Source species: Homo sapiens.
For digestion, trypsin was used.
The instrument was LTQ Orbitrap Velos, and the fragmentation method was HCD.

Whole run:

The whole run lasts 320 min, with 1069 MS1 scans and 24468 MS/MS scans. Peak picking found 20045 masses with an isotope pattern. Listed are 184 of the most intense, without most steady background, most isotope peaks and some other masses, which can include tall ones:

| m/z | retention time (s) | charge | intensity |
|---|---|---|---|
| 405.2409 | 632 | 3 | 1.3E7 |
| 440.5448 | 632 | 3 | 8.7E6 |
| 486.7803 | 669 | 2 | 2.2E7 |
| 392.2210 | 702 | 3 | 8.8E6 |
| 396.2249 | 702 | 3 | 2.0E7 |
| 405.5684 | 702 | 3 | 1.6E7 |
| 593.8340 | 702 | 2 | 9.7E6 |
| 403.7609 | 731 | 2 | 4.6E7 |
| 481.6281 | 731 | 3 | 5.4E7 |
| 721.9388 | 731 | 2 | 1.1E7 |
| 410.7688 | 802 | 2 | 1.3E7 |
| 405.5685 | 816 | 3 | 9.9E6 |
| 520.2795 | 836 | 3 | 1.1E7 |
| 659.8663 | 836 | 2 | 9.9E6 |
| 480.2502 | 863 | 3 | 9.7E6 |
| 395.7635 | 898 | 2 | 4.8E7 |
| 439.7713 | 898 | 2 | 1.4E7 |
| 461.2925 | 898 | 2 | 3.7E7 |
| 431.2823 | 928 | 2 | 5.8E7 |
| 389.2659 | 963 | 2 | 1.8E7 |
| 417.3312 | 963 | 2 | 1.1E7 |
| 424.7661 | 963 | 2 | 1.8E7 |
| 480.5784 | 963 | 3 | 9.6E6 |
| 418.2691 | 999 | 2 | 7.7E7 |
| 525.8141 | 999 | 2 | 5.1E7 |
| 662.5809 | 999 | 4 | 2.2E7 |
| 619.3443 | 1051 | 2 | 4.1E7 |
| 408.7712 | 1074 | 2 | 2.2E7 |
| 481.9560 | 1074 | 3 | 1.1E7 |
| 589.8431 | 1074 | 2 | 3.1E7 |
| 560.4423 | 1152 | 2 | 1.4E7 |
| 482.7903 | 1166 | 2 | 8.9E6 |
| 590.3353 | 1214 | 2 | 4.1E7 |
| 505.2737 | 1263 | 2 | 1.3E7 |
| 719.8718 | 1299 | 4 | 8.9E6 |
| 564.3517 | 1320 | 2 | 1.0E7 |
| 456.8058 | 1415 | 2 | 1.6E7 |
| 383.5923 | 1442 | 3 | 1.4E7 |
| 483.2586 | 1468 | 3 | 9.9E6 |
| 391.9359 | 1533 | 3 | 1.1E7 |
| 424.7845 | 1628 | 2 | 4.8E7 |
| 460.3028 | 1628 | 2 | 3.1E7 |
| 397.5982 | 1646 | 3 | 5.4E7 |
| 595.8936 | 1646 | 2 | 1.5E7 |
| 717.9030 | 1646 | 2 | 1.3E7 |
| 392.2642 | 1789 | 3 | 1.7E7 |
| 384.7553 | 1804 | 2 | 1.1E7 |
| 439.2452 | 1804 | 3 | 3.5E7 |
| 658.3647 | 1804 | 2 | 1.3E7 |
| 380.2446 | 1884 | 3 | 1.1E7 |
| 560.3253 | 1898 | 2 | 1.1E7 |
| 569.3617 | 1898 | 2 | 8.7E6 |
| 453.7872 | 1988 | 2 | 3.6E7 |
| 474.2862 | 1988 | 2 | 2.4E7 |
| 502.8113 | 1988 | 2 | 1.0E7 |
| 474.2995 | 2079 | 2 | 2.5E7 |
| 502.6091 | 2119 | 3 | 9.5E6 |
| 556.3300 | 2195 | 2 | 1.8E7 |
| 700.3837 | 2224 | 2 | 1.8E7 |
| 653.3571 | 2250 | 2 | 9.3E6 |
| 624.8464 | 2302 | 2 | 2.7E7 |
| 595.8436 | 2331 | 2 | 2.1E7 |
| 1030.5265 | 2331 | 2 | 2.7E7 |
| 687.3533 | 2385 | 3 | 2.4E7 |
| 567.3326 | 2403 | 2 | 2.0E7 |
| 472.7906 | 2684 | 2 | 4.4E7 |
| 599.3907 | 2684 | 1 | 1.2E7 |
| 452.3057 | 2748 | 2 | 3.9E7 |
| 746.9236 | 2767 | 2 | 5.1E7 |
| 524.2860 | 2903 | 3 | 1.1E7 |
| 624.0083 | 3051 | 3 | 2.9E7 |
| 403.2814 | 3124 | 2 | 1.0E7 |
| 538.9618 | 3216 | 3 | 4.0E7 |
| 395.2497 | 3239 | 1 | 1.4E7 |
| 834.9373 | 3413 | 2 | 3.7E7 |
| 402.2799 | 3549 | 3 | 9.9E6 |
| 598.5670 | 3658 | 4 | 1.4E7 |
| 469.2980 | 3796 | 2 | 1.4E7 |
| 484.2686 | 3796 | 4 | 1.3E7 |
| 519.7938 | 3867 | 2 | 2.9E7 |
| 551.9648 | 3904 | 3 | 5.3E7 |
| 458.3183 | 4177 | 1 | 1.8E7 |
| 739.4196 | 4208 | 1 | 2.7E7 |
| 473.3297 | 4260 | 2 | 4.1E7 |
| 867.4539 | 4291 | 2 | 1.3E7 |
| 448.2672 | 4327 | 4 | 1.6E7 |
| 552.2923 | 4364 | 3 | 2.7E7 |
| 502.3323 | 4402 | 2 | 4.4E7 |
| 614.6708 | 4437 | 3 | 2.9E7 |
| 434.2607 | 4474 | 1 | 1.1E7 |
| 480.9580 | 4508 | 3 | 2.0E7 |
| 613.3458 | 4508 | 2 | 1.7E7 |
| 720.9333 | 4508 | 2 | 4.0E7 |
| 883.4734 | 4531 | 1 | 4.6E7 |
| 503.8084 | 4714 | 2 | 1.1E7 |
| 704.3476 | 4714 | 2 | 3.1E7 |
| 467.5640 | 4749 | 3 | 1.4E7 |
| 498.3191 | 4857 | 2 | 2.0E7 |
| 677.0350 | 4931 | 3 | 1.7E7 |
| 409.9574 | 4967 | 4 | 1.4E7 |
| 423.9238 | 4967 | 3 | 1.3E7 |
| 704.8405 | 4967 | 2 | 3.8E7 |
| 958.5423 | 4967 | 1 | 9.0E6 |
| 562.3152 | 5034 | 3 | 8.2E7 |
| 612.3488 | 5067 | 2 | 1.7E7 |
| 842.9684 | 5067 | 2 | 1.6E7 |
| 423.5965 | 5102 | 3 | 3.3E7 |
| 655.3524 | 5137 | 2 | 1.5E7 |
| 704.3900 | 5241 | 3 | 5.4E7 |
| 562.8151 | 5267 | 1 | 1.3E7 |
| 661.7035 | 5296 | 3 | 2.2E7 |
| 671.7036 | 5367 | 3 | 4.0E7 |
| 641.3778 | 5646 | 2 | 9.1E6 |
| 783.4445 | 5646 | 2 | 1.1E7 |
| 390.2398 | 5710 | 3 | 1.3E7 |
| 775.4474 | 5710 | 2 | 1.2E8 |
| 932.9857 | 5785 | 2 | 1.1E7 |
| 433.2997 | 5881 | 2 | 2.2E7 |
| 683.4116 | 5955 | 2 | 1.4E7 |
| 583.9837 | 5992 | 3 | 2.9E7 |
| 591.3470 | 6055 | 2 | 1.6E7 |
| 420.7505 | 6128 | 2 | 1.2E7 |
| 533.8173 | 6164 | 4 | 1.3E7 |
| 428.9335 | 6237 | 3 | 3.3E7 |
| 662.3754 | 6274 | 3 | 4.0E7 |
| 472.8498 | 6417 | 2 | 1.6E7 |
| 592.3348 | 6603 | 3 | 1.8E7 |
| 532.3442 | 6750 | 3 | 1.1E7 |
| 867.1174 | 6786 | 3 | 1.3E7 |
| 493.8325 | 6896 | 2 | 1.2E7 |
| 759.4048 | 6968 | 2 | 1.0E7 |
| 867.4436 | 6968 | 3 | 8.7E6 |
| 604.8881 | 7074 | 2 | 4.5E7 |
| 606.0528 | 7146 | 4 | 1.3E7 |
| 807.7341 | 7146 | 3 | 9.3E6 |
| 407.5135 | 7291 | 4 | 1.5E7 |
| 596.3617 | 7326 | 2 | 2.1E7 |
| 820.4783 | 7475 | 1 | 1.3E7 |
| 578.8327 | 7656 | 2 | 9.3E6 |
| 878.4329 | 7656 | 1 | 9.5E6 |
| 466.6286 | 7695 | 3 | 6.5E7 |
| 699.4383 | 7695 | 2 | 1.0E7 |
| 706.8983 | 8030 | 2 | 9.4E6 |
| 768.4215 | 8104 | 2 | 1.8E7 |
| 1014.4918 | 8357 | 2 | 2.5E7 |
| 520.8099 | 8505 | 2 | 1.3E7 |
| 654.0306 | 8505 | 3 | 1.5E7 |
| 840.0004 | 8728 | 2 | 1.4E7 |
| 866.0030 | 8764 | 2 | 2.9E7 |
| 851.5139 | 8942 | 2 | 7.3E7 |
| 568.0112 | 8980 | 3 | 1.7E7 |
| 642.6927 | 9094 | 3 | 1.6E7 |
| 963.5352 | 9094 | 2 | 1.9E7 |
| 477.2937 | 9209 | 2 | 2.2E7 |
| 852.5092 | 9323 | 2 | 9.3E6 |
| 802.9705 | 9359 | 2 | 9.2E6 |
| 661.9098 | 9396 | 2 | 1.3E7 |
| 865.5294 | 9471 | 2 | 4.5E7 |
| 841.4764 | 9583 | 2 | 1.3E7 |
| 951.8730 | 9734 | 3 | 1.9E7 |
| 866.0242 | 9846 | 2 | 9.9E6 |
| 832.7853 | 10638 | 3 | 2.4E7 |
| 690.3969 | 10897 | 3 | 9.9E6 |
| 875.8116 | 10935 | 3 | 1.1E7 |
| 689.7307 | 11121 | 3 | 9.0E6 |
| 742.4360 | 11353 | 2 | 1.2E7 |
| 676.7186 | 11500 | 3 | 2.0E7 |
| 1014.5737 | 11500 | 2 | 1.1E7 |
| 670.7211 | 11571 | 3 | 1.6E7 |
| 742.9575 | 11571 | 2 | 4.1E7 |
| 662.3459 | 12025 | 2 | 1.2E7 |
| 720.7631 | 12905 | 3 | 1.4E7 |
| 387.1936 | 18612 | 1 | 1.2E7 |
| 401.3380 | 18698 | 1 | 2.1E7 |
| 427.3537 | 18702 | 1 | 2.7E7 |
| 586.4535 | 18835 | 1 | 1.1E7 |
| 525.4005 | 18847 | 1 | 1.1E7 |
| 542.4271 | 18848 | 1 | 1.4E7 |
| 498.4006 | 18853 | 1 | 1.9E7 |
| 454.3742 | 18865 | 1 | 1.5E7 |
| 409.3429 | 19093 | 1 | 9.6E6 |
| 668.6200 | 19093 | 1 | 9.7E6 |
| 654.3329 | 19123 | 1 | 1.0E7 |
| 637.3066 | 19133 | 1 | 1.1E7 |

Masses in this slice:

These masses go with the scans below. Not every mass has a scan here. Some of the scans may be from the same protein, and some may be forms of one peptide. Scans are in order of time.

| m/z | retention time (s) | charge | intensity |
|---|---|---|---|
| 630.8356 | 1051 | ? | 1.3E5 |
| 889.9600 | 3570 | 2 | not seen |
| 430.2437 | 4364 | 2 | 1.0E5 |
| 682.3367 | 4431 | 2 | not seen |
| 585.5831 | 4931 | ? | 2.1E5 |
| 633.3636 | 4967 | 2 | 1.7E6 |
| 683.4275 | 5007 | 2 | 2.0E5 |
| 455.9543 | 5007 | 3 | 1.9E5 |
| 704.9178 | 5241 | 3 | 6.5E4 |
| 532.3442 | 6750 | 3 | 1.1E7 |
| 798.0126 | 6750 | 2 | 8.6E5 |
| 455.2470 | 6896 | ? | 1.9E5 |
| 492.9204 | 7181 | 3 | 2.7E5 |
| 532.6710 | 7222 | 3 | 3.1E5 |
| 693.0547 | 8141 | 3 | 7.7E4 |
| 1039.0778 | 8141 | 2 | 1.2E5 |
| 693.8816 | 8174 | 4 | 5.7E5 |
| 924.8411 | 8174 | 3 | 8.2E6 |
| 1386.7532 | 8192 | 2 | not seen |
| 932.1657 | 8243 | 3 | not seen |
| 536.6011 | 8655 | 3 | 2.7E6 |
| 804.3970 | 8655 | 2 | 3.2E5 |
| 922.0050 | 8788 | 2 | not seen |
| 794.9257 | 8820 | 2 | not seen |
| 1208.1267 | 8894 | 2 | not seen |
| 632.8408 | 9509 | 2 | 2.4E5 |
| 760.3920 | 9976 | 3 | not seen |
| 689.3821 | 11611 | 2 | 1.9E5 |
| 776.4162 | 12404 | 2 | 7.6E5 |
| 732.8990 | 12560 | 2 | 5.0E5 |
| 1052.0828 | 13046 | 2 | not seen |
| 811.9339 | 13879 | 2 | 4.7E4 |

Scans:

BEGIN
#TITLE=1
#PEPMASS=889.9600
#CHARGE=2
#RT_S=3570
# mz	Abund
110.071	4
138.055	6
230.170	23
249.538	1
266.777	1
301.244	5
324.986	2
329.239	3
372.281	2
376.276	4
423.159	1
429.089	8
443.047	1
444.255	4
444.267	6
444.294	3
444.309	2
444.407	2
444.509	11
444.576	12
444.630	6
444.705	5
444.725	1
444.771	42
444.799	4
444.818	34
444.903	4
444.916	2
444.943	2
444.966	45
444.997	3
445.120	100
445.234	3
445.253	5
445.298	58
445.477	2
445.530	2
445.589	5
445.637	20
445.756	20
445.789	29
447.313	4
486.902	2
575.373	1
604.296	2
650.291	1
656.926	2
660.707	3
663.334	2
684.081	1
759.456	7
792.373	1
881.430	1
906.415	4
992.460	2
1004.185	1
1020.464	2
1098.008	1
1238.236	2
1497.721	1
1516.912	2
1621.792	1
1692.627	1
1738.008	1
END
Marked peaks: {"cleaved tag": 230.170, "a1": 301.244, "b1": 329.239, "y1": 376.276, "b2": 444.267, "y2": 447.313, "y3": 575.373, "b3": 604.296, "y5": 759.456, "b5": 792.373, "b6": 906.415, "b7": 1020.464}
Call: (+229.16)-VDC(+57.02)STNNPSQAK(+229.16)
Posterior probability: 90%
Source protein: Clusterin (CLU, P10909)

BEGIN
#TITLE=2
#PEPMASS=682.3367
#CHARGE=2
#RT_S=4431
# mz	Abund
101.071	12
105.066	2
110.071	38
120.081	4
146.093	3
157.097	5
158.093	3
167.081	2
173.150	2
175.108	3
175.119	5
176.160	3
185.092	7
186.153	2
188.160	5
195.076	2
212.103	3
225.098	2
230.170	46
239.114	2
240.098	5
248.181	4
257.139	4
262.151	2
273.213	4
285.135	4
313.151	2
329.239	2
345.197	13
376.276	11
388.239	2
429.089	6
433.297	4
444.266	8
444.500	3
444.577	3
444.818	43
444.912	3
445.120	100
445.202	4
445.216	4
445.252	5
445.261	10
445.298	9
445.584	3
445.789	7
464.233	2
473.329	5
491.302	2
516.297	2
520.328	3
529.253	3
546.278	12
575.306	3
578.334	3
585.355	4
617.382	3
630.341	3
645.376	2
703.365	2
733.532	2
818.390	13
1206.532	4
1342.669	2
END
Marked peaks: {"imm(Q)": 101.071, "imm(H)": 110.071, "imm(F)": 120.081, "y1-17": 158.093, "y1": 175.119, "cleaved tag": 230.170, "y2": 262.151, "b1": 345.197, "b2": 444.266, "y4-17": 529.253, "y4": 546.278, "b3": 575.306, "b4": 703.365, "b5": 818.390}
Call: (+229.16)-DVMQDHFSR
Posterior probability: 99%
Source protein: Clusterin (CLU, P10909)

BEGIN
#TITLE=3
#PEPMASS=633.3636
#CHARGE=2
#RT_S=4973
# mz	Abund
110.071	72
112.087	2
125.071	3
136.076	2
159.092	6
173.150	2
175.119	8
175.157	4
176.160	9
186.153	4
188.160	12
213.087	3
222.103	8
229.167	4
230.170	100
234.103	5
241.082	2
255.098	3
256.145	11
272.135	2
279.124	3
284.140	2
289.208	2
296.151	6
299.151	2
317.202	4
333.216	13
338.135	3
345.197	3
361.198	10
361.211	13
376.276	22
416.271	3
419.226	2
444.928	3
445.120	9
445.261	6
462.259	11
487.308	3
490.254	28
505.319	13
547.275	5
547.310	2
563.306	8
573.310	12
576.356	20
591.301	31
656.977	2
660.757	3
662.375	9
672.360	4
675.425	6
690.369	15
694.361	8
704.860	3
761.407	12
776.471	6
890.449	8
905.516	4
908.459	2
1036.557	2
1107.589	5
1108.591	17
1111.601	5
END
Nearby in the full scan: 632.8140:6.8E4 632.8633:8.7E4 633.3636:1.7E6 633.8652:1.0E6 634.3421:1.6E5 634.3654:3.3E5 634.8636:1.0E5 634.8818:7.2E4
Marked peaks: {"cleaved tag": 230.170, "a1": 333.216, "b1": 361.211, "y1": 376.276, "a2": 462.259, "y2-18": 487.308, "b2": 490.254, "y2": 505.319, "a3": 563.306, "y3": 576.356, "b3": 591.301, "a4": 662.375, "b4-18": 672.360, "y4": 675.425, "b4": 690.369, "b5": 761.407, "y5": 776.471, "b6": 890.449, "y6": 905.516}
Call: (+229.16)-METVAEK(+229.16)
Posterior probability: 99%
Source protein: Clusterin (CLU, P10909)

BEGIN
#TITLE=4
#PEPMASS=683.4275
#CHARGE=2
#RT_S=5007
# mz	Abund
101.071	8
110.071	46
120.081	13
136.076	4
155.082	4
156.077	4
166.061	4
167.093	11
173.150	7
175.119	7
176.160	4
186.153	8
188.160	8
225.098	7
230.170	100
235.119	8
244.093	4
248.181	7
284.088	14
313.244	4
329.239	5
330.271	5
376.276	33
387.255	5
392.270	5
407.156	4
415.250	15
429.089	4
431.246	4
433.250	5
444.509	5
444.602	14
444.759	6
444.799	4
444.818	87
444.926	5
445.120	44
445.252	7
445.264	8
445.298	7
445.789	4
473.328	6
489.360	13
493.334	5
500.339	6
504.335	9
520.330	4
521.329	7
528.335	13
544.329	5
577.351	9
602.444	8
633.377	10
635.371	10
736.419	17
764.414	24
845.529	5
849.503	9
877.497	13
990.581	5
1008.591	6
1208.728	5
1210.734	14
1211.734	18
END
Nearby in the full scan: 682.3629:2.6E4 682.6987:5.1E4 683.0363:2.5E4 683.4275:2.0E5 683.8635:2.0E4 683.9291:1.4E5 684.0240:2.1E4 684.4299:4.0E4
Marked peaks: {"imm(Y)": 136.076, "cleaved tag": 230.170, "a1": 330.271, "y1": 376.276, "y2": 489.360, "a2": 493.334, "b2": 521.329, "y3": 602.444, "b3": 635.371, "a4": 736.419, "b4": 764.414, "y5": 845.529, "a5": 849.503, "b5": 877.497, "b6": 990.581, "y6": 1008.591}
Call: K(+229.16)YNELLK(+229.16)
Posterior probability: 85%
Source protein: Clusterin (CLU, P10909)

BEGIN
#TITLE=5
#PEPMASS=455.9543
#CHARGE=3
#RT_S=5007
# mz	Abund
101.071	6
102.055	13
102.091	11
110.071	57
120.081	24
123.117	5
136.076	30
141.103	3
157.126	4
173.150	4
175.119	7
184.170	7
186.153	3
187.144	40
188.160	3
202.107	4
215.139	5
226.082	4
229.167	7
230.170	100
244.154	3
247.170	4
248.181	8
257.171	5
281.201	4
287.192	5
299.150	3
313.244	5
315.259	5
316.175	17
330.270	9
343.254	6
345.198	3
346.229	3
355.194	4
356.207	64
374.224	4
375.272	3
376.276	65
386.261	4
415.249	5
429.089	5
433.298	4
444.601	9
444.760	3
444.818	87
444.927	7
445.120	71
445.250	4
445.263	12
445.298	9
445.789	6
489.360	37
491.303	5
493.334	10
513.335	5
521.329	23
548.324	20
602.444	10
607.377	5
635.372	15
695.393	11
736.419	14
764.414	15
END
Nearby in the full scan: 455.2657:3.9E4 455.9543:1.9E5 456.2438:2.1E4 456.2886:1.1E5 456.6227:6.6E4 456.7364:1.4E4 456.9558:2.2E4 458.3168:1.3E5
Same neutral mass as scan 4, at another charge and at about the same time. The peaks in common include scan 4's b2, b3, b4, y1, y2 and y3.
Marked peaks: {"imm(E)": 102.055, "imm(Y)": 136.076, "cleaved tag": 230.170, "a1": 330.270, "y1": 376.276, "y2": 489.360, "a2": 493.334, "b2": 521.329, "y3": 602.444, "a3": 607.377, "b3": 635.372, "a4": 736.419, "b4": 764.414}
Call: K(+229.16)YNELLK(+229.16)
Posterior probability: 80%
Source protein: Clusterin (CLU, P10909), if the peptide is right

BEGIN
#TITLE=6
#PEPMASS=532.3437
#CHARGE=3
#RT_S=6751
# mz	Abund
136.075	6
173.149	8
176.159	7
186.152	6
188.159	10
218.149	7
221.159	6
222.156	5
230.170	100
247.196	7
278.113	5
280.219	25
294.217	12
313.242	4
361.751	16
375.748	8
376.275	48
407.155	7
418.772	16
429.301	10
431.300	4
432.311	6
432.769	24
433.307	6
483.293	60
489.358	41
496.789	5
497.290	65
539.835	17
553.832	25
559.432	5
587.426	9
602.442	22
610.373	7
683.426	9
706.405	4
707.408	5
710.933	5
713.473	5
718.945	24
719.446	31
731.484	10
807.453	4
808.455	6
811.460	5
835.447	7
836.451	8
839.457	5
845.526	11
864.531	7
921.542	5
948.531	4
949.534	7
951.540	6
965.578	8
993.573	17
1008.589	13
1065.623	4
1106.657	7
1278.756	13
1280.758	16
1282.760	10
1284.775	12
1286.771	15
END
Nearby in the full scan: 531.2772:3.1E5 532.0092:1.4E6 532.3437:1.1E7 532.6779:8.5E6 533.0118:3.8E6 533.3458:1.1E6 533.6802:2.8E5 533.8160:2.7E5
Relative to scan 4, this peptide measures about 229.17 Da heavier. Shared peaks include that scan's y1, y2, y3, y5 and y6. Shifted by that mass: that scan's b3 to 864.531, b4 to 993.573, b5 to 1106.657.
Marked peaks: {"imm(Y)": 136.075, "cleaved tag": 230.170, "b1^2": 294.217, "b2^2": 375.748, "y1": 376.275, "int. YNE": 407.155, "b3^2": 432.769, "y2": 489.358, "b4^2": 497.290, "b5^2": 553.832, "a1": 559.432, "b1": 587.426, "y3": 602.442, "b6^2": 610.373, "y4-18": 713.473, "y4": 731.484, "y5": 845.526, "b3": 864.531, "a4": 965.578, "b4": 993.573, "y6": 1008.589, "b5": 1106.657}
Call: (+229.16)-K(+229.16)YNELLK(+229.16)
Posterior probability: 99%
Source protein: Clusterin (CLU, P10909)

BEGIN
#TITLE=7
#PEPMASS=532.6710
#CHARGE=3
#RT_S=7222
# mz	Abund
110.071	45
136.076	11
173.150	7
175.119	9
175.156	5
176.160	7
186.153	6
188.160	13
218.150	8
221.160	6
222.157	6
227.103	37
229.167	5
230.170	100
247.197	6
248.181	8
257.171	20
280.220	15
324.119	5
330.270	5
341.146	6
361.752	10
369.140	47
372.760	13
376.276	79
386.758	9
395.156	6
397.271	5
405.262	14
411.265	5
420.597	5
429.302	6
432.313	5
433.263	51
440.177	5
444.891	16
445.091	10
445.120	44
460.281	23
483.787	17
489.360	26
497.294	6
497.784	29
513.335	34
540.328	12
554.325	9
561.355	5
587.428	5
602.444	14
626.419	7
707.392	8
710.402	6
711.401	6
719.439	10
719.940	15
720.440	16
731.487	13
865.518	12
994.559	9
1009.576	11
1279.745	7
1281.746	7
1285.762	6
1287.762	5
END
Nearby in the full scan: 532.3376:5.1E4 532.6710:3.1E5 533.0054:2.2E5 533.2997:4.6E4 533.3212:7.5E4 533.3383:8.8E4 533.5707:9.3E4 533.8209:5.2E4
Against scan 6, the neutral mass is about 0.98 Da heavier. Shared peaks include that scan's b1, y1, y2, y3 and y4. Shifted by that mass, divided by the ion's charge: scan 6's b3 to 865.518, b3^2 to 433.263, b4 to 994.559, b4^2 to 497.784, b5^2 to 554.325.
Marked peaks: {"imm(Y)": 136.076, "cleaved tag": 230.170, "y1": 376.276, "b3^2": 433.263, "y2": 489.360, "b4^2": 497.784, "b5^2": 554.325, "b1": 587.428, "y3": 602.444, "y4": 731.487, "b3": 865.518, "b4": 994.559, "y6": 1009.576}
Call: (+229.16)-K(+229.16)YN(+0.98)ELLK(+229.16)
Posterior probability: 98%
Source protein: Clusterin (CLU, P10909)

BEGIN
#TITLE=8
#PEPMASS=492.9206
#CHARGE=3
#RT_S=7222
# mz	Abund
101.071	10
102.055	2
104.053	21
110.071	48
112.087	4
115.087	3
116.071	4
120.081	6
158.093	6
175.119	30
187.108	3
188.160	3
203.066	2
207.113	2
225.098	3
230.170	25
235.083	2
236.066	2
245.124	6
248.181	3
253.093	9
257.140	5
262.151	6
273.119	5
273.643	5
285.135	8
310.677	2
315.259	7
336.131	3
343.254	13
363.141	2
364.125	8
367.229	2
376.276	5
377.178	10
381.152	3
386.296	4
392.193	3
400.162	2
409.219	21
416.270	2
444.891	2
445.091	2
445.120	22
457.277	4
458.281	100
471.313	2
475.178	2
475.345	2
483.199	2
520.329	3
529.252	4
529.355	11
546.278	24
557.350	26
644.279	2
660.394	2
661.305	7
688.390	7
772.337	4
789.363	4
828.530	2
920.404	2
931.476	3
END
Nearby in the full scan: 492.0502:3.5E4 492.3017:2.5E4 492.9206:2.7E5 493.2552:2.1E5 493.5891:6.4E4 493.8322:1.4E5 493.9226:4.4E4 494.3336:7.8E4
Compared with scan 2, the neutral mass is about 113.08 Da heavier. Recurring here: that scan's y1, y2 and y4. Moved by the same mass: scan 2's b1 to 458.281 (b2 here), b2 to 557.350 (b3 here), b3 to 688.390 (b4 here), b5 to 931.476 (b6 here).
Marked peaks: {"imm(Q)": 101.071, "imm(M)": 104.053, "imm(H)": 110.071, "imm(R-17)": 112.087, "imm(F)": 120.081, "y1-17": 158.093, "y1": 175.119, "int. DH-28": 225.098, "cleaved tag": 230.170, "y2-17": 245.124, "int. DH": 253.093, "int. HF-28": 257.140, "y2": 262.151, "y4^2": 273.643, "int. HF": 285.135, "a1": 315.259, "b1": 343.254, "int. QDH": 381.152, "y3-17": 392.193, "int. DHF": 400.162, "y3": 409.219, "b2": 458.281, "y4-17": 529.252, "a3": 529.355, "y4": 546.278, "b3": 557.350, "y5-17": 644.279, "a4": 660.394, "y5": 661.305, "b4": 688.390, "y6-17": 772.337, "y6": 789.363, "y7": 920.404, "b6": 931.476}
Call: (+229.16)-LDVMQDHFSR
Posterior probability: 99%
Source protein: Clusterin (CLU, P10909)

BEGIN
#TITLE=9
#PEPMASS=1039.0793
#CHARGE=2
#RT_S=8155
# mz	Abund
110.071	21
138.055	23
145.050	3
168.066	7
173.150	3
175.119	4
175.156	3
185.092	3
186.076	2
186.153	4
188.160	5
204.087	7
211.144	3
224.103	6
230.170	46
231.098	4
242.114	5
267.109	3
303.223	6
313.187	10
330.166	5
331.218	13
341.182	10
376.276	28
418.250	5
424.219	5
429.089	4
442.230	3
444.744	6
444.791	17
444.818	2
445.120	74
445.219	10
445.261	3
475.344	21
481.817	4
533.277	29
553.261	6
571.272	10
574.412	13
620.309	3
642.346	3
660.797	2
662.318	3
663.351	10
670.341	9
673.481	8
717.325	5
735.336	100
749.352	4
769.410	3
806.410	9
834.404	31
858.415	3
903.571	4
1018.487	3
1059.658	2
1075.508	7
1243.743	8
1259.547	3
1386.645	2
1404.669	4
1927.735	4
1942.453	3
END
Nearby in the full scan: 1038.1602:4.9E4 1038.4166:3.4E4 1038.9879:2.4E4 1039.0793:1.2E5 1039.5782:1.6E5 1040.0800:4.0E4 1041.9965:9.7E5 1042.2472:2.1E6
Marked peaks: {"int. PS": 185.092, "int. PSG-18": 224.103, "cleaved tag": 230.170, "int. TE": 231.098, "int. PSG": 242.114, "a1": 303.223, "int. VTE": 330.166, "b1": 331.218, "int. VPSG": 341.182, "y1": 376.276, "b2": 418.250, "int. PSGVT": 442.230, "y2": 475.344, "b3": 533.277, "int. PSGVTE": 571.272, "y3": 574.412, "b4": 620.309, "y4": 673.481, "b5-18": 717.325, "b5": 735.336, "a6": 806.410, "b6": 834.404, "y6": 903.571, "b8": 1018.487, "y8": 1059.658, "b9": 1075.508, "y10": 1243.743, "b12": 1404.669}
Call: (+229.16)-TSDSDVPSGVTEVVVK(+229.16)
Posterior probability: 99%
Source protein: Clusterin (CLU, P10909)

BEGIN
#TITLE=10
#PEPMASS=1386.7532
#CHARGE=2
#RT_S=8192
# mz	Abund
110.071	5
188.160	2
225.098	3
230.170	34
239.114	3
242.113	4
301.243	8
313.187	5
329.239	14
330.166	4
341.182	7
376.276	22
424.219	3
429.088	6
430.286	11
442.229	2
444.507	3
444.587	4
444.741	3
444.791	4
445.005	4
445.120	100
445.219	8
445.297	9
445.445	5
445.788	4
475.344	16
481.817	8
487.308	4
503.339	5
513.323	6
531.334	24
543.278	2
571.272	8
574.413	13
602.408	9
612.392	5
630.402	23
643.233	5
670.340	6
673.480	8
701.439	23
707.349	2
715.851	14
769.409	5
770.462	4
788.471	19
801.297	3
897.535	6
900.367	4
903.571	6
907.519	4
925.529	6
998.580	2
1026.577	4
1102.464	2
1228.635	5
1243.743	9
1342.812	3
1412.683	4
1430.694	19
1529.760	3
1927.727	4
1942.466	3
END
Compared with scan 9, the neutral mass is about 695.35 Da heavier. Recurring here: that scan's y1, y2, y3, y4, y6 and y10. Shifted by that mass: that scan's b1 to 1026.577 (b8 here), b3 to 1228.635 (b10 here), b5 to 1430.694 (b12 here), b6 to 1529.760 (b13 here).
Marked peaks: {"imm(H)": 110.071, "int. SH": 225.098, "cleaved tag": 230.170, "int. HT": 239.114, "int. PSG": 242.113, "a1": 301.243, "b1": 329.239, "int. VTE": 330.166, "int. VPSG": 341.182, "y1": 376.276, "b2": 430.286, "int. PSGVT": 442.229, "y2": 475.344, "a3": 503.339, "b3-18": 513.323, "b3": 531.334, "int. PSGVTE": 571.272, "y3": 574.413, "a4": 602.408, "b4-18": 612.392, "b4": 630.402, "y4": 673.480, "b5": 701.439, "b12^2": 715.851, "b6-18": 770.462, "b6": 788.471, "a7": 897.535, "y6": 903.571, "b7-18": 907.519, "b7": 925.529, "a8": 998.580, "b8": 1026.577, "b10": 1228.635, "y10": 1243.743, "y11": 1342.812, "b12-18": 1412.683, "b12": 1430.694, "b13": 1529.760}
Call: (+229.16)-VTTVASHTSDSDVPSGVTEVVVK(+229.16)
Posterior probability: 99%
Source protein: Clusterin (CLU, P10909)

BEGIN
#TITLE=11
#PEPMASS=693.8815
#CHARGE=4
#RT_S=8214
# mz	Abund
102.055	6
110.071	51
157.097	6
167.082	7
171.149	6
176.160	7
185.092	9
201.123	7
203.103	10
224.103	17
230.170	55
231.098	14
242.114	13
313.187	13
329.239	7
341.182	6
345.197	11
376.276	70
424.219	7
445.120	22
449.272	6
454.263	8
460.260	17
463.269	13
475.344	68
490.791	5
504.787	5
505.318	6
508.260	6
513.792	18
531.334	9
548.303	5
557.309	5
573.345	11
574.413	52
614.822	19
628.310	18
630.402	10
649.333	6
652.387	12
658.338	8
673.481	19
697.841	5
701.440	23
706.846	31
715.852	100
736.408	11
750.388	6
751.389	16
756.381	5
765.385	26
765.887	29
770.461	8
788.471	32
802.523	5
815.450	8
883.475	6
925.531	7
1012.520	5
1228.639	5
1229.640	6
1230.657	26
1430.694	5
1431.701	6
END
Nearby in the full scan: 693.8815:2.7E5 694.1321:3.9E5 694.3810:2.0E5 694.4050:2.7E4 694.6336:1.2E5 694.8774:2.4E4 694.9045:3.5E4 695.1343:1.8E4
The same neutral mass as scan 10, in a different charge state and at about the same time. The peaks in common include scan 10's b7, b10, b12, b12^2, y1, y2, y3 and y4.
Marked peaks: {"imm(E)": 102.055, "imm(H)": 110.071, "int. GV": 157.097, "int. PS-18": 167.082, "int. PS": 185.092, "int. TV": 201.123, "int. TT": 203.103, "int. PSG-18": 224.103, "cleaved tag": 230.170, "int. TE": 231.098, "int. PSG": 242.114, "b1": 329.239, "int. VPSG": 341.182, "y1": 376.276, "b7-18^2": 454.263, "b7^2": 463.269, "y2": 475.344, "b8-18^2": 504.787, "b8^2": 513.792, "b3": 531.334, "b9-18^2": 548.303, "b9^2": 557.309, "y3": 574.413, "b10^2": 614.822, "b4": 630.402, "b11-18^2": 649.333, "b11^2": 658.338, "y4": 673.481, "b5": 701.440, "b12-18^2": 706.846, "b12^2": 715.852, "b13-18^2": 756.381, "b13^2": 765.385, "b13^2 M+1": 765.887, "b6-18": 770.461, "b6": 788.471, "y5": 802.523, "b7": 925.531, "b10": 1228.639, "b10 M+1": 1229.640, "b12": 1430.694, "b12 M+1": 1431.701}
Call: (+229.16)-VTTVASHTSDSDVPSGVTEVVVK(+229.16)
Posterior probability: 99%
Source protein: Clusterin (CLU, P10909)

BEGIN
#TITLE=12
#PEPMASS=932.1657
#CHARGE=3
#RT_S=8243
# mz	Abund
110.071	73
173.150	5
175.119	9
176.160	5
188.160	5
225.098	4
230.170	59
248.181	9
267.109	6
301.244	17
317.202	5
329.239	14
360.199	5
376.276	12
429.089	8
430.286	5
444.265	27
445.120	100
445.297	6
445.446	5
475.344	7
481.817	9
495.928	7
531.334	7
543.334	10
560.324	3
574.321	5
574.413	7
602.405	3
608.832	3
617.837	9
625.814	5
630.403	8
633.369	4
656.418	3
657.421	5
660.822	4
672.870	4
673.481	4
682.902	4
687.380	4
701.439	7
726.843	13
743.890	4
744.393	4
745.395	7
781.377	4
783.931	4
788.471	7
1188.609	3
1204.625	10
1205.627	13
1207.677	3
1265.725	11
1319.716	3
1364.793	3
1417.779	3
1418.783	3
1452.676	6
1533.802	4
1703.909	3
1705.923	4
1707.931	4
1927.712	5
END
Compared with scan 11, the neutral mass is about 21.98 Da heavier. Recurring here: that scan's b3, b4, b5, b6, y1, y2, y3 and y4.
Marked peaks: {"imm(H)": 110.071, "cleaved tag": 230.170, "a1": 301.244, "b1": 329.239, "y1": 376.276, "b2": 430.286, "y2": 475.344, "b3": 531.334, "y3": 574.413, "a4": 602.405, "b4": 630.403, "y10^2": 633.369, "y4": 673.481, "y11^2": 682.902, "b5": 701.439, "y13^2": 783.931, "b6": 788.471, "y10": 1265.725, "y11": 1364.793}
Call: (+229.16)-VTTVASHTSDSDVPSGVTEVVVK(+229.16) with a sodium ion in place of a proton (+21.982 Da); the site is not settled
Posterior probability: 90%
Source protein: Clusterin (CLU, P10909)

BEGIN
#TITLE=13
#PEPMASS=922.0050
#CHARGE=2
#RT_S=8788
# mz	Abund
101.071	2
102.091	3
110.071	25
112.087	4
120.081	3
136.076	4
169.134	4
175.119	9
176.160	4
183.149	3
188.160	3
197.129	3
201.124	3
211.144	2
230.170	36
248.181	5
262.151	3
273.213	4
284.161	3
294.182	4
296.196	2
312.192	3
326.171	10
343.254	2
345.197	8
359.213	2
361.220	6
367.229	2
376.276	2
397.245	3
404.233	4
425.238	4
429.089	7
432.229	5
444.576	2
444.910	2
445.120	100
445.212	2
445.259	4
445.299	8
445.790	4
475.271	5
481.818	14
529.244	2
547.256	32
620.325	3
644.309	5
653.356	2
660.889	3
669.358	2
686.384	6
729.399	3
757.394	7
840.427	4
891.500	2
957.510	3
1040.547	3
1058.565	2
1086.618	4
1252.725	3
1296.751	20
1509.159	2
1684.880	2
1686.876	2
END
Marked peaks: {"imm(R-17)": 112.087, "y1": 175.119, "cleaved tag": 230.170, "y2": 262.151, "int. PIT-18": 294.182, "int. VPV": 296.196, "int. PIT": 312.192, "int. DPI": 326.171, "b1": 345.197, "y3": 361.220, "int. VTVP": 397.245, "a2": 404.233, "int. VPVE": 425.238, "b2": 432.229, "b3-18": 529.244, "b3": 547.256, "b4": 644.309, "y6-17": 669.358, "y6": 686.384, "a5": 729.399, "b5": 757.394, "b6-18": 840.427, "b7": 957.510, "b8-18": 1040.547, "b8": 1058.565, "y10": 1086.618, "y12": 1296.751}
Call: (+229.16)-DSDPITVTVPVEVSR
Posterior probability: 99%
Source protein: Clusterin (CLU, P10909)

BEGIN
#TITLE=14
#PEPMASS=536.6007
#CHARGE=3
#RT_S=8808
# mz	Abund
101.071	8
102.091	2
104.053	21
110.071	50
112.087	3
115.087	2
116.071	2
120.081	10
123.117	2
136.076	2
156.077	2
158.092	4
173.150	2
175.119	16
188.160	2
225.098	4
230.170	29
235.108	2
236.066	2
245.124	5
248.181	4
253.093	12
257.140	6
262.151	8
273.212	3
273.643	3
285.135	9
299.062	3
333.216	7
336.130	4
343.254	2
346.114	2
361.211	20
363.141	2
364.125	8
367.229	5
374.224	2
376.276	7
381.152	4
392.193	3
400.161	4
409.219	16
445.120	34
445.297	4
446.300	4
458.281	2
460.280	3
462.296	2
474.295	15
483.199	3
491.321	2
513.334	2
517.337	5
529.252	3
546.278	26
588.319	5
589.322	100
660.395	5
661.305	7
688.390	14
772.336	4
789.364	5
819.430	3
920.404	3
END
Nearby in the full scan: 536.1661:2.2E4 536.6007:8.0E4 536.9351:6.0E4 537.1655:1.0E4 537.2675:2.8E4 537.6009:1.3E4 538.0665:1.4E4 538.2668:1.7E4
Compared with scan 8, the neutral mass is about 131.04 Da heavier. Shared peaks include scan 8's y1, y2, y3, y4, y4^2, y5, y6 and y7. Shifted by that mass: that scan's b1 to 474.295 (b2 here), b2 to 589.322 (b3 here), b3 to 688.390 (b4 here), b4 to 819.430 (b5 here).
Marked peaks: {"imm(Q)": 101.071, "imm(M)": 104.053, "imm(H)": 110.071, "imm(R-17)": 112.087, "imm(F)": 120.081, "y1-17": 158.092, "y1": 175.119, "int. DH-28": 225.098, "cleaved tag": 230.170, "int. FS": 235.108, "y2-17": 245.124, "int. DH": 253.093, "int. HF-28": 257.140, "y2": 262.151, "y4^2": 273.643, "int. HF": 285.135, "a1": 333.216, "b1": 361.211, "int. QDH": 381.152, "y3-17": 392.193, "int. DHF": 400.161, "y3": 409.219, "a2": 446.300, "b2": 474.295, "y4-17": 529.252, "y4": 546.278, "b3": 589.322, "a4": 660.395, "y5": 661.305, "b4": 688.390, "y6-17": 772.336, "y6": 789.364, "b5": 819.430, "y7": 920.404}
Call: (+229.16)-MLDVMQDHFSR
Posterior probability: 99%
Source protein: Clusterin (CLU, P10909)

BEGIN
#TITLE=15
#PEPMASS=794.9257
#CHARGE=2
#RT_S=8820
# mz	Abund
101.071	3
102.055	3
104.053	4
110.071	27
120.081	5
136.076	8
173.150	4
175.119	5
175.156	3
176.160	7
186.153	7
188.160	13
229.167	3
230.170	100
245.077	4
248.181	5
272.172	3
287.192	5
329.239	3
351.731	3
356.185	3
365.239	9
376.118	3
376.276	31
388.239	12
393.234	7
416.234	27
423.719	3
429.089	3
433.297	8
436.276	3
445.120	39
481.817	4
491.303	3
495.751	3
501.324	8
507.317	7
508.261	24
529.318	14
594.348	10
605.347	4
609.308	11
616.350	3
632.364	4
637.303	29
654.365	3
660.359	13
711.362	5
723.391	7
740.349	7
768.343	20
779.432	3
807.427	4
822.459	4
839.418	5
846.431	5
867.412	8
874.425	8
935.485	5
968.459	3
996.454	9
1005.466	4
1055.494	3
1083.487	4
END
Marked peaks: {"imm(Q)": 101.071, "imm(E)": 102.055, "imm(M)": 104.053, "imm(F)": 120.081, "imm(Y)": 136.076, "cleaved tag": 230.170, "b1": 287.192, "y1": 376.276, "a2": 388.239, "b2": 416.234, "y2": 491.303, "a3": 501.324, "b3": 529.318, "a4": 632.364, "y3": 654.365, "b4": 660.359, "a5": 779.432, "b5": 807.427, "b6": 935.485}
Call: (+229.16)-GEIMFQYDK(+229.16)
Posterior probability: 99%
Source protein: Adhesion G-protein coupled receptor G2 (ADGRG2, Q8IZP9)

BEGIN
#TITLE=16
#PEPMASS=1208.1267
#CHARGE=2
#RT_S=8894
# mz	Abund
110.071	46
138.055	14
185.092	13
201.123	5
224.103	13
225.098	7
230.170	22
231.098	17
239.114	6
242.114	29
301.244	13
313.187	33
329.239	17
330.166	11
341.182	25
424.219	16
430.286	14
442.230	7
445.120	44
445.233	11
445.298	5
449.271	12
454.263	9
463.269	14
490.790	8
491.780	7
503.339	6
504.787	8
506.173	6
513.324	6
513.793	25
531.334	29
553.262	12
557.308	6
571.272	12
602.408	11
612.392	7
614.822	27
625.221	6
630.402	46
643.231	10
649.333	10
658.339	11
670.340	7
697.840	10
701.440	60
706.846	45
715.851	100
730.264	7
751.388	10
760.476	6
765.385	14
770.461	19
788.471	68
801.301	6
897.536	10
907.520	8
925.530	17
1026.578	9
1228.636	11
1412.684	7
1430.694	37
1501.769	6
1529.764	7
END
Compared with scan 10, this peptide measures about 357.25 Da lighter. Shared peaks include that scan's b5, b6, b7, b8, b10, b12, b12^2 and b13.
Marked peaks: {"imm(H)": 110.071, "int. PS": 185.092, "int. TV": 201.123, "int. PSG-18": 224.103, "int. SH": 225.098, "cleaved tag": 230.170, "int. TE": 231.098, "int. HT": 239.114, "int. PSG": 242.114, "a1": 301.244, "b1": 329.239, "int. VTE": 330.166, "int. VPSG": 341.182, "b2": 430.286, "int. PSGVT": 442.230, "a3": 503.339, "b3-18": 513.324, "b3": 531.334, "int. PSGVTE": 571.272, "a4": 602.408, "b4-18": 612.392, "b4": 630.402, "b11-18^2": 649.333, "b11^2": 658.339, "b5": 701.440, "b12-18^2": 706.846, "b12^2": 715.851, "a6": 760.476, "b13^2": 765.385, "b6-18": 770.461, "b6": 788.471, "a7": 897.536, "b7-18": 907.520, "b7": 925.530, "b8": 1026.578, "b10": 1228.636, "b12-18": 1412.684, "b12": 1430.694, "a13": 1501.769, "b13": 1529.764}
Call: (+229.16)-VTTVASHTSDSDVPSGVTEVVV
Posterior probability: 99%
Source protein: Clusterin (CLU, P10909)

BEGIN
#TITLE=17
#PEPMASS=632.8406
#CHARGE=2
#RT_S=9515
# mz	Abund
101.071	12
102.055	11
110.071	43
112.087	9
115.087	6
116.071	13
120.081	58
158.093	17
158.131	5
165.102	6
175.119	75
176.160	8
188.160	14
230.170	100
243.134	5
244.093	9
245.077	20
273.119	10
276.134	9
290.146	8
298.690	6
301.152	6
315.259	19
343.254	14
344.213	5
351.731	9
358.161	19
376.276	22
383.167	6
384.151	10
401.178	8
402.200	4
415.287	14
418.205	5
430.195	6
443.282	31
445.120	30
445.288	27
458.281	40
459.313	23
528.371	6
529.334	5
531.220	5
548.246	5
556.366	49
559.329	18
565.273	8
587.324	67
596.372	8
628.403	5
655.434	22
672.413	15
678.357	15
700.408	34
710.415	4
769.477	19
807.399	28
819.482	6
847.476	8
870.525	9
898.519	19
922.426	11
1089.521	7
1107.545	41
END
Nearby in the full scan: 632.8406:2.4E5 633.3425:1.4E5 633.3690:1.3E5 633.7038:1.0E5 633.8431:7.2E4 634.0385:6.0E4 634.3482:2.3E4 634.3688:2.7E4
Marked peaks: {"imm(Q)": 101.071, "imm(E)": 102.055, "imm(R-17)": 112.087, "imm(F)": 120.081, "y1-17": 158.093, "y1": 175.119, "cleaved tag": 230.170, "y2-17": 273.119, "y2": 290.146, "a1": 315.259, "b1": 343.254, "int. DEL": 358.161, "y3-17": 401.178, "y3": 418.205, "b2": 458.281, "y4-17": 548.246, "a3": 559.329, "y4": 565.273, "b3": 587.324, "a4": 672.413, "y5": 678.357, "b4": 700.408, "y6": 807.399, "a5": 819.482, "b5": 847.476, "y7": 922.426}
Call: (+229.16)-IDELFQDR
Posterior probability: 99%
Source protein: Clusterin (CLU, P10909)

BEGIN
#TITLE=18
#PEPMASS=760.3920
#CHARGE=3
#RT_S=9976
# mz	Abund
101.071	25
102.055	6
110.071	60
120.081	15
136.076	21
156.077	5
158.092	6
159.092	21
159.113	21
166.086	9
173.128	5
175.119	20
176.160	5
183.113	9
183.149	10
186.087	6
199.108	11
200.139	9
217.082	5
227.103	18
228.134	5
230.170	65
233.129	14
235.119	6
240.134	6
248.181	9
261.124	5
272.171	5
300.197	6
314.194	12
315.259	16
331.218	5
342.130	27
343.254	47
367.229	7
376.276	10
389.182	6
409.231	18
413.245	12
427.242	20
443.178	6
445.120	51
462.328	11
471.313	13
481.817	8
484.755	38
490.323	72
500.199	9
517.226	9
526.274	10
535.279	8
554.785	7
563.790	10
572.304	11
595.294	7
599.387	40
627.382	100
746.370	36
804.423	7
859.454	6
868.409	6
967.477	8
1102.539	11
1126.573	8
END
Marked peaks: {"imm(Q)": 101.071, "imm(H)": 110.071, "y1-17": 158.092, "y1": 175.119, "cleaved tag": 230.170, "y2": 272.171, "a1": 315.259, "b1": 343.254, "y3": 409.231, "b2": 471.313, "y5": 595.294, "b4": 746.370, "b5": 859.454, "y7": 868.409, "y8": 967.477, "b7": 1102.539}
Call: (+229.16)-LQC(+57.02)DLQDPIVC(+57.02)LADHPR
Posterior probability: 90%
Source protein: Adhesion G-protein coupled receptor G2 (ADGRG2, Q8IZP9)

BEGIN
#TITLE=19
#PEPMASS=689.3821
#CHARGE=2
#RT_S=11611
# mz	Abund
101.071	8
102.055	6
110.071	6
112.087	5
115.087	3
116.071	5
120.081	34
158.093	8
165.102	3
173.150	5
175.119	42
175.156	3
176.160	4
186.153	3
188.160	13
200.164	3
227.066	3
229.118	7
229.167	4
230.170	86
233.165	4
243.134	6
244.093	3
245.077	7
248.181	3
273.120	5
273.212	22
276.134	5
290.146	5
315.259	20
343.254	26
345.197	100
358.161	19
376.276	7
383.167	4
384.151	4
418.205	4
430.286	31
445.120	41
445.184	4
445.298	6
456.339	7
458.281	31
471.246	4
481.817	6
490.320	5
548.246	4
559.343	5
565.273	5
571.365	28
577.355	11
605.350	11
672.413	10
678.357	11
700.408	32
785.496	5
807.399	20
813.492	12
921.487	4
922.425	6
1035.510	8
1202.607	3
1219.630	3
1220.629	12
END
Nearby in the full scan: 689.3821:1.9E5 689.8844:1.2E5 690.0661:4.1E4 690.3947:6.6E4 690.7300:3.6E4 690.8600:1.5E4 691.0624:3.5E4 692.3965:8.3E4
Against scan 17, the neutral mass is about 113.08 Da heavier. Recurring here: that scan's b1, y1, y2, y3, y4, y5, y6 and y7. Moved by the same mass: that scan's b2 to 571.365 (b3 here), b3 to 700.408 (b4 here), b4 to 813.492 (b5 here).
Marked peaks: {"imm(Q)": 101.071, "imm(E)": 102.055, "imm(R-17)": 112.087, "imm(F)": 120.081, "y1-17": 158.093, "y1": 175.119, "cleaved tag": 230.170, "y2-17": 273.120, "y2": 290.146, "a1": 315.259, "b1": 343.254, "int. IDE": 358.161, "y3": 418.205, "b2": 456.339, "int. IDEL": 471.246, "y4-17": 548.246, "y4": 565.273, "b3": 571.365, "a4": 672.413, "y5": 678.357, "b4": 700.408, "a5": 785.496, "y6": 807.399, "b5": 813.492, "y7": 922.425, "y8": 1035.510}
Call: (+229.16)-IIDELFQDR
Posterior probability: 99%
Source protein: Clusterin (CLU, P10909)

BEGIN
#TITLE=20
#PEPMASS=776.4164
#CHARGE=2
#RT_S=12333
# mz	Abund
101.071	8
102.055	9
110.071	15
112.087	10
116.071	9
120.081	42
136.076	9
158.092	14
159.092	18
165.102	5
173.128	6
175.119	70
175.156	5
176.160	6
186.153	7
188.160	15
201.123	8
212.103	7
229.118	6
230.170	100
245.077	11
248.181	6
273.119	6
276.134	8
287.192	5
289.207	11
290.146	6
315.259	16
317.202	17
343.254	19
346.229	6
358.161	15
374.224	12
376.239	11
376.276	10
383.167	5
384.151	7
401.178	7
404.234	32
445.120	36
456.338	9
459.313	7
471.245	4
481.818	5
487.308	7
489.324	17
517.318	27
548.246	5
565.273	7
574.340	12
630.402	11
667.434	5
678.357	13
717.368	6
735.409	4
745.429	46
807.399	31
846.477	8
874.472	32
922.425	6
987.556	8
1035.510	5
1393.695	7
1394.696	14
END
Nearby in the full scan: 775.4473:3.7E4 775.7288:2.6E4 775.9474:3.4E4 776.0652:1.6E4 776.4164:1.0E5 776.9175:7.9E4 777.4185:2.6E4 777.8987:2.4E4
Compared with scan 19, the neutral mass is about 174.07 Da heavier. Recurring here: that scan's y1, y2, y4, y5, y6, y7 and y8. Shifted by that mass: that scan's b1 to 517.318 (b3 here), b2 to 630.402 (b4 here), b3 to 745.429 (b5 here), b4 to 874.472 (b6 here), b5 to 987.556 (b7 here).
Marked peaks: {"imm(Q)": 101.071, "imm(E)": 102.055, "imm(R-17)": 112.087, "imm(F)": 120.081, "y1-17": 158.092, "int. SI-28": 173.128, "y1": 175.119, "int. SI": 201.123, "int. ID": 229.118, "cleaved tag": 230.170, "int. DE": 245.077, "y2-17": 273.119, "int. FQ": 276.134, "a1": 289.207, "y2": 290.146, "b1": 317.202, "int. IDE": 358.161, "a2": 376.239, "y3-17": 401.178, "b2": 404.234, "int. IIDE": 471.245, "a3": 489.324, "b3": 517.318, "y4-17": 548.246, "y4": 565.273, "b4": 630.402, "y5": 678.357, "b5": 745.429, "y6": 807.399, "a6": 846.477, "b6": 874.472, "y7": 922.425, "b7": 987.556, "y8": 1035.510}
Call: (+229.16)-SSIIDELFQDR
Posterior probability: 99%
Source protein: Clusterin (CLU, P10909)

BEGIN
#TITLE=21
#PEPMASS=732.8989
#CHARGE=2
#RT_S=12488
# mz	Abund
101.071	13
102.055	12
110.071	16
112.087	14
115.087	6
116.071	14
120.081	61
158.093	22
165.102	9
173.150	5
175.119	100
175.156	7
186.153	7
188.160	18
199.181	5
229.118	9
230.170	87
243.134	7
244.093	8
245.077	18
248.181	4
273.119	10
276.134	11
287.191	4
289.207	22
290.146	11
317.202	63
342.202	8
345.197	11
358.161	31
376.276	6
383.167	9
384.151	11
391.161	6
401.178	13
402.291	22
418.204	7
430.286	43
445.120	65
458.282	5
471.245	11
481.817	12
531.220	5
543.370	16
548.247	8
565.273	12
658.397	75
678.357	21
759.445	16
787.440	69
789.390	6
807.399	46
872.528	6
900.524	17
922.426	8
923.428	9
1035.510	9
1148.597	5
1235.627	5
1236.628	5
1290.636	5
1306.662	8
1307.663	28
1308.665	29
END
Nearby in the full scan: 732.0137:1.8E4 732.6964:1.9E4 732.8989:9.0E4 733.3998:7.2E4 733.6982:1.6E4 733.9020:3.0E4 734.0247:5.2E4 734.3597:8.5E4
Relative to scan 19, this peptide measures about 87.03 Da heavier. Recurring here: scan 19's y1, y2, y3, y4, y5, y6, y7 and y8. Shifted by that mass: that scan's b1 to 430.286 (b2 here), b2 to 543.370 (b3 here), b3 to 658.397 (b4 here), b4 to 787.440 (b5 here), b5 to 900.524 (b6 here).
Marked peaks: {"imm(Q)": 101.071, "imm(E)": 102.055, "imm(R-17)": 112.087, "imm(F)": 120.081, "y1-17": 158.093, "y1": 175.119, "int. ID": 229.118, "cleaved tag": 230.170, "int. EL": 243.134, "int. QD": 244.093, "int. DE": 245.077, "y2-17": 273.119, "int. FQ": 276.134, "a1": 289.207, "y2": 290.146, "b1": 317.202, "int. IID": 342.202, "int. IDE": 358.161, "int. FQD": 391.161, "y3-17": 401.178, "a2": 402.291, "y3": 418.204, "b2": 430.286, "int. IIDE": 471.245, "b3": 543.370, "y4-17": 548.247, "y4": 565.273, "b4": 658.397, "y5": 678.357, "a5": 759.445, "b5": 787.440, "y6-18": 789.390, "y6": 807.399, "a6": 872.528, "b6": 900.524, "y7": 922.426, "y7 M+1": 923.428, "y8": 1035.510, "y9": 1148.597}
Call: (+229.16)-SIIDELFQDR
Posterior probability: 99%
Source protein: Clusterin (CLU, P10909)

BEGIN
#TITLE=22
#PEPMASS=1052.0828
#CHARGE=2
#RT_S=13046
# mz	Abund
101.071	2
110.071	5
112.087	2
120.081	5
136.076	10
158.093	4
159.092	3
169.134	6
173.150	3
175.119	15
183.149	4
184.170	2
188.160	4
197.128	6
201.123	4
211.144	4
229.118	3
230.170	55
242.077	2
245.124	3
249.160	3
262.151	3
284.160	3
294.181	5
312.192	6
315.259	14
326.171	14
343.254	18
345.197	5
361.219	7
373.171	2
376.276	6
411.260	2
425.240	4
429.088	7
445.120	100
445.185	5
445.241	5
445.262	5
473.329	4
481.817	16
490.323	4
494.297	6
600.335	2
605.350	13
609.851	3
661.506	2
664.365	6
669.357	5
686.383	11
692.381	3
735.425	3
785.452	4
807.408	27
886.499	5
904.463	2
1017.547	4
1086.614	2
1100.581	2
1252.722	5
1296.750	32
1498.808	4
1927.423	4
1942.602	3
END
Compared with scan 13, this peptide measures about 260.16 Da heavier. Shared peaks include that scan's y1, y2, y3, y6, y10 and y12. Shifted by that mass: scan 13's b1 to 605.350 (b3 here), b2 to 692.381 (b4 here), b3 to 807.408 (b5 here), b4 to 904.463 (b6 here), b5 to 1017.547 (b7 here).
Marked peaks: {"imm(R-17)": 112.087, "imm(F)": 120.081, "y1-17": 158.093, "y1": 175.119, "cleaved tag": 230.170, "y2-17": 245.124, "y2": 262.151, "int. PIT-18": 294.181, "int. PIT": 312.192, "a1": 315.259, "int. DPI": 326.171, "b1": 343.254, "y3": 361.219, "int. PITV": 411.260, "int. VPVE": 425.240, "b2": 490.323, "b3": 605.350, "y6-17": 669.357, "y6": 686.383, "b4": 692.381, "y7": 785.452, "b5": 807.408, "y8": 886.499, "b6": 904.463, "b7": 1017.547, "y10": 1086.614, "b8-18": 1100.581, "y12": 1296.750, "y14": 1498.808}
Call: (+229.16)-LFDSDPITVTVPVEVSR
Posterior probability: 99%
Source protein: Clusterin (CLU, P10909)

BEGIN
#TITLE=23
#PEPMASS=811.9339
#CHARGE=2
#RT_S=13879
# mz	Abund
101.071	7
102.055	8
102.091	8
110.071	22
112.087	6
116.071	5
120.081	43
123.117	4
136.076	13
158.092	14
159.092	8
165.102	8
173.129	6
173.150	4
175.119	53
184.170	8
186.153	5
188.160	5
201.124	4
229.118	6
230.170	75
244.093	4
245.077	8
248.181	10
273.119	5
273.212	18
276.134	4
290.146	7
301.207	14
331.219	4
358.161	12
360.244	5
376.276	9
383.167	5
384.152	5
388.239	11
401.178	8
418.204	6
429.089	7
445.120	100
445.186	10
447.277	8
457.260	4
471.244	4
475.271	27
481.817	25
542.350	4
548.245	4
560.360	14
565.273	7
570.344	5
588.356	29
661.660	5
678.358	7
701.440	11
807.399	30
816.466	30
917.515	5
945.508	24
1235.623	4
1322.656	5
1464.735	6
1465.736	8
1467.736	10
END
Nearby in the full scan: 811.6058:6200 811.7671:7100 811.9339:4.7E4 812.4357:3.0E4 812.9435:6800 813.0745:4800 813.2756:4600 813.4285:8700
Against scan 20, the neutral mass is about 71.04 Da heavier. The peaks in common include scan 20's y1, y2, y4, y5 and y6. Moved by the same mass: scan 20's b1 to 388.239 (b2 here), b2 to 475.271 (b3 here), b3 to 588.356 (b4 here), b4 to 701.440 (b5 here), b5 to 816.466 (b6 here).
Marked peaks: {"imm(Q)": 101.071, "imm(E)": 102.055, "imm(R-17)": 112.087, "imm(F)": 120.081, "y1-17": 158.092, "int. SI-28": 173.129, "y1": 175.119, "int. SI": 201.124, "int. ID": 229.118, "cleaved tag": 230.170, "int. QD": 244.093, "int. DE": 245.077, "y2-17": 273.119, "a1": 273.212, "int. FQ": 276.134, "y2": 290.146, "b1": 301.207, "int. IDE": 358.161, "a2": 360.244, "b2": 388.239, "y3-17": 401.178, "y3": 418.204, "a3": 447.277, "b3-18": 457.260, "int. IIDE": 471.244, "b3": 475.271, "y4-17": 548.245, "a4": 560.360, "y4": 565.273, "b4-18": 570.344, "b4": 588.356, "y5": 678.358, "b5": 701.440, "y6": 807.399, "b6": 816.466, "a7": 917.515, "b7": 945.508, "y10": 1235.623, "y11": 1322.656}
Call: (+229.16)-ASSIIDELFQDR
Posterior probability: 99%
Source protein: Clusterin (CLU, P10909)

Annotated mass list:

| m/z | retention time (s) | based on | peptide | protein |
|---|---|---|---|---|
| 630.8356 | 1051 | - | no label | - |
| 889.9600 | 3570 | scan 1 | (+229.16)-VDC(+57.02)STNNPSQAK(+229.16) | CLU |
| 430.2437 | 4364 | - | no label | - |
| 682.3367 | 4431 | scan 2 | (+229.16)-DVMQDHFSR | CLU |
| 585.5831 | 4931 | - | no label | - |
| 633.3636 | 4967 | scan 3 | (+229.16)-METVAEK(+229.16) | CLU |
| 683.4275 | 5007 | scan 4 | K(+229.16)YNELLK(+229.16) | CLU |
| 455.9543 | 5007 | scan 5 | K(+229.16)YNELLK(+229.16) (uncertain) | CLU, if the peptide is right |
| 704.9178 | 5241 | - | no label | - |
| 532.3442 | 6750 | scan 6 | (+229.16)-K(+229.16)YNELLK(+229.16) | CLU |
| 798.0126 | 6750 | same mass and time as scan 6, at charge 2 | (+229.16)-K(+229.16)YNELLK(+229.16) | CLU |
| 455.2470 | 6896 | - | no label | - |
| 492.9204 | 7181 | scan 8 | (+229.16)-LDVMQDHFSR | CLU |
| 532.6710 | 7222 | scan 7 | (+229.16)-K(+229.16)YN(+0.98)ELLK(+229.16) | CLU |
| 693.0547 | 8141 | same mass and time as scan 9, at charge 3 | (+229.16)-TSDSDVPSGVTEVVVK(+229.16) | CLU |
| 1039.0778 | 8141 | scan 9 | (+229.16)-TSDSDVPSGVTEVVVK(+229.16) | CLU |
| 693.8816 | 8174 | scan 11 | (+229.16)-VTTVASHTSDSDVPSGVTEVVVK(+229.16) | CLU |
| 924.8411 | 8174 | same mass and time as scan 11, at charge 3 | (+229.16)-VTTVASHTSDSDVPSGVTEVVVK(+229.16) | CLU |
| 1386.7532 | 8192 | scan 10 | (+229.16)-VTTVASHTSDSDVPSGVTEVVVK(+229.16) | CLU |
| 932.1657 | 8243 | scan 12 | (+229.16)-VTTVASHTSDSDVPSGVTEVVVK(+229.16) and a sodium ion in place of a proton (+21.982 Da), position not fixed by the fragments | CLU |
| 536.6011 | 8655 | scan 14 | (+229.16)-MLDVMQDHFSR | CLU |
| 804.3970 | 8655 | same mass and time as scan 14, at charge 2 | (+229.16)-MLDVMQDHFSR | CLU |
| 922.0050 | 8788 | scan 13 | (+229.16)-DSDPITVTVPVEVSR | CLU |
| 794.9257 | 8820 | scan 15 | (+229.16)-GEIMFQYDK(+229.16) | ADGRG2 |
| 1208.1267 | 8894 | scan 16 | (+229.16)-VTTVASHTSDSDVPSGVTEVVV | CLU |
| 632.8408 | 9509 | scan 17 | (+229.16)-IDELFQDR | CLU |
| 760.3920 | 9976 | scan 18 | (+229.16)-LQC(+57.02)DLQDPIVC(+57.02)LADHPR | ADGRG2 |
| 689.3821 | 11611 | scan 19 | (+229.16)-IIDELFQDR | CLU |
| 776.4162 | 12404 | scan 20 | (+229.16)-SSIIDELFQDR | CLU |
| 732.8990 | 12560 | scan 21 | (+229.16)-SIIDELFQDR | CLU |
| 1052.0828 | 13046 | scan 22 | (+229.16)-LFDSDPITVTVPVEVSR | CLU |
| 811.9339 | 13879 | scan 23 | (+229.16)-ASSIIDELFQDR | CLU |

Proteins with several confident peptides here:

- Scans 1, 2, 3, 4, 6, 7, 8, 9, 10, 11, 12, 13, 14, 16, 17, 19, 20, 21, 22 and 23: 16 peptides of Clusterin (CLU, P10909). These scans cover residues 172-194, 311-322, 340-346, 386-425 and 431-437 of its 449 residues. Scan 5 may belong here too.
- Scans 15 and 18: 2 peptides of Adhesion G-protein coupled receptor G2 (ADGRG2, Q8IZP9). These scans cover residues 124-132 and 235-251 of its 1017 residues.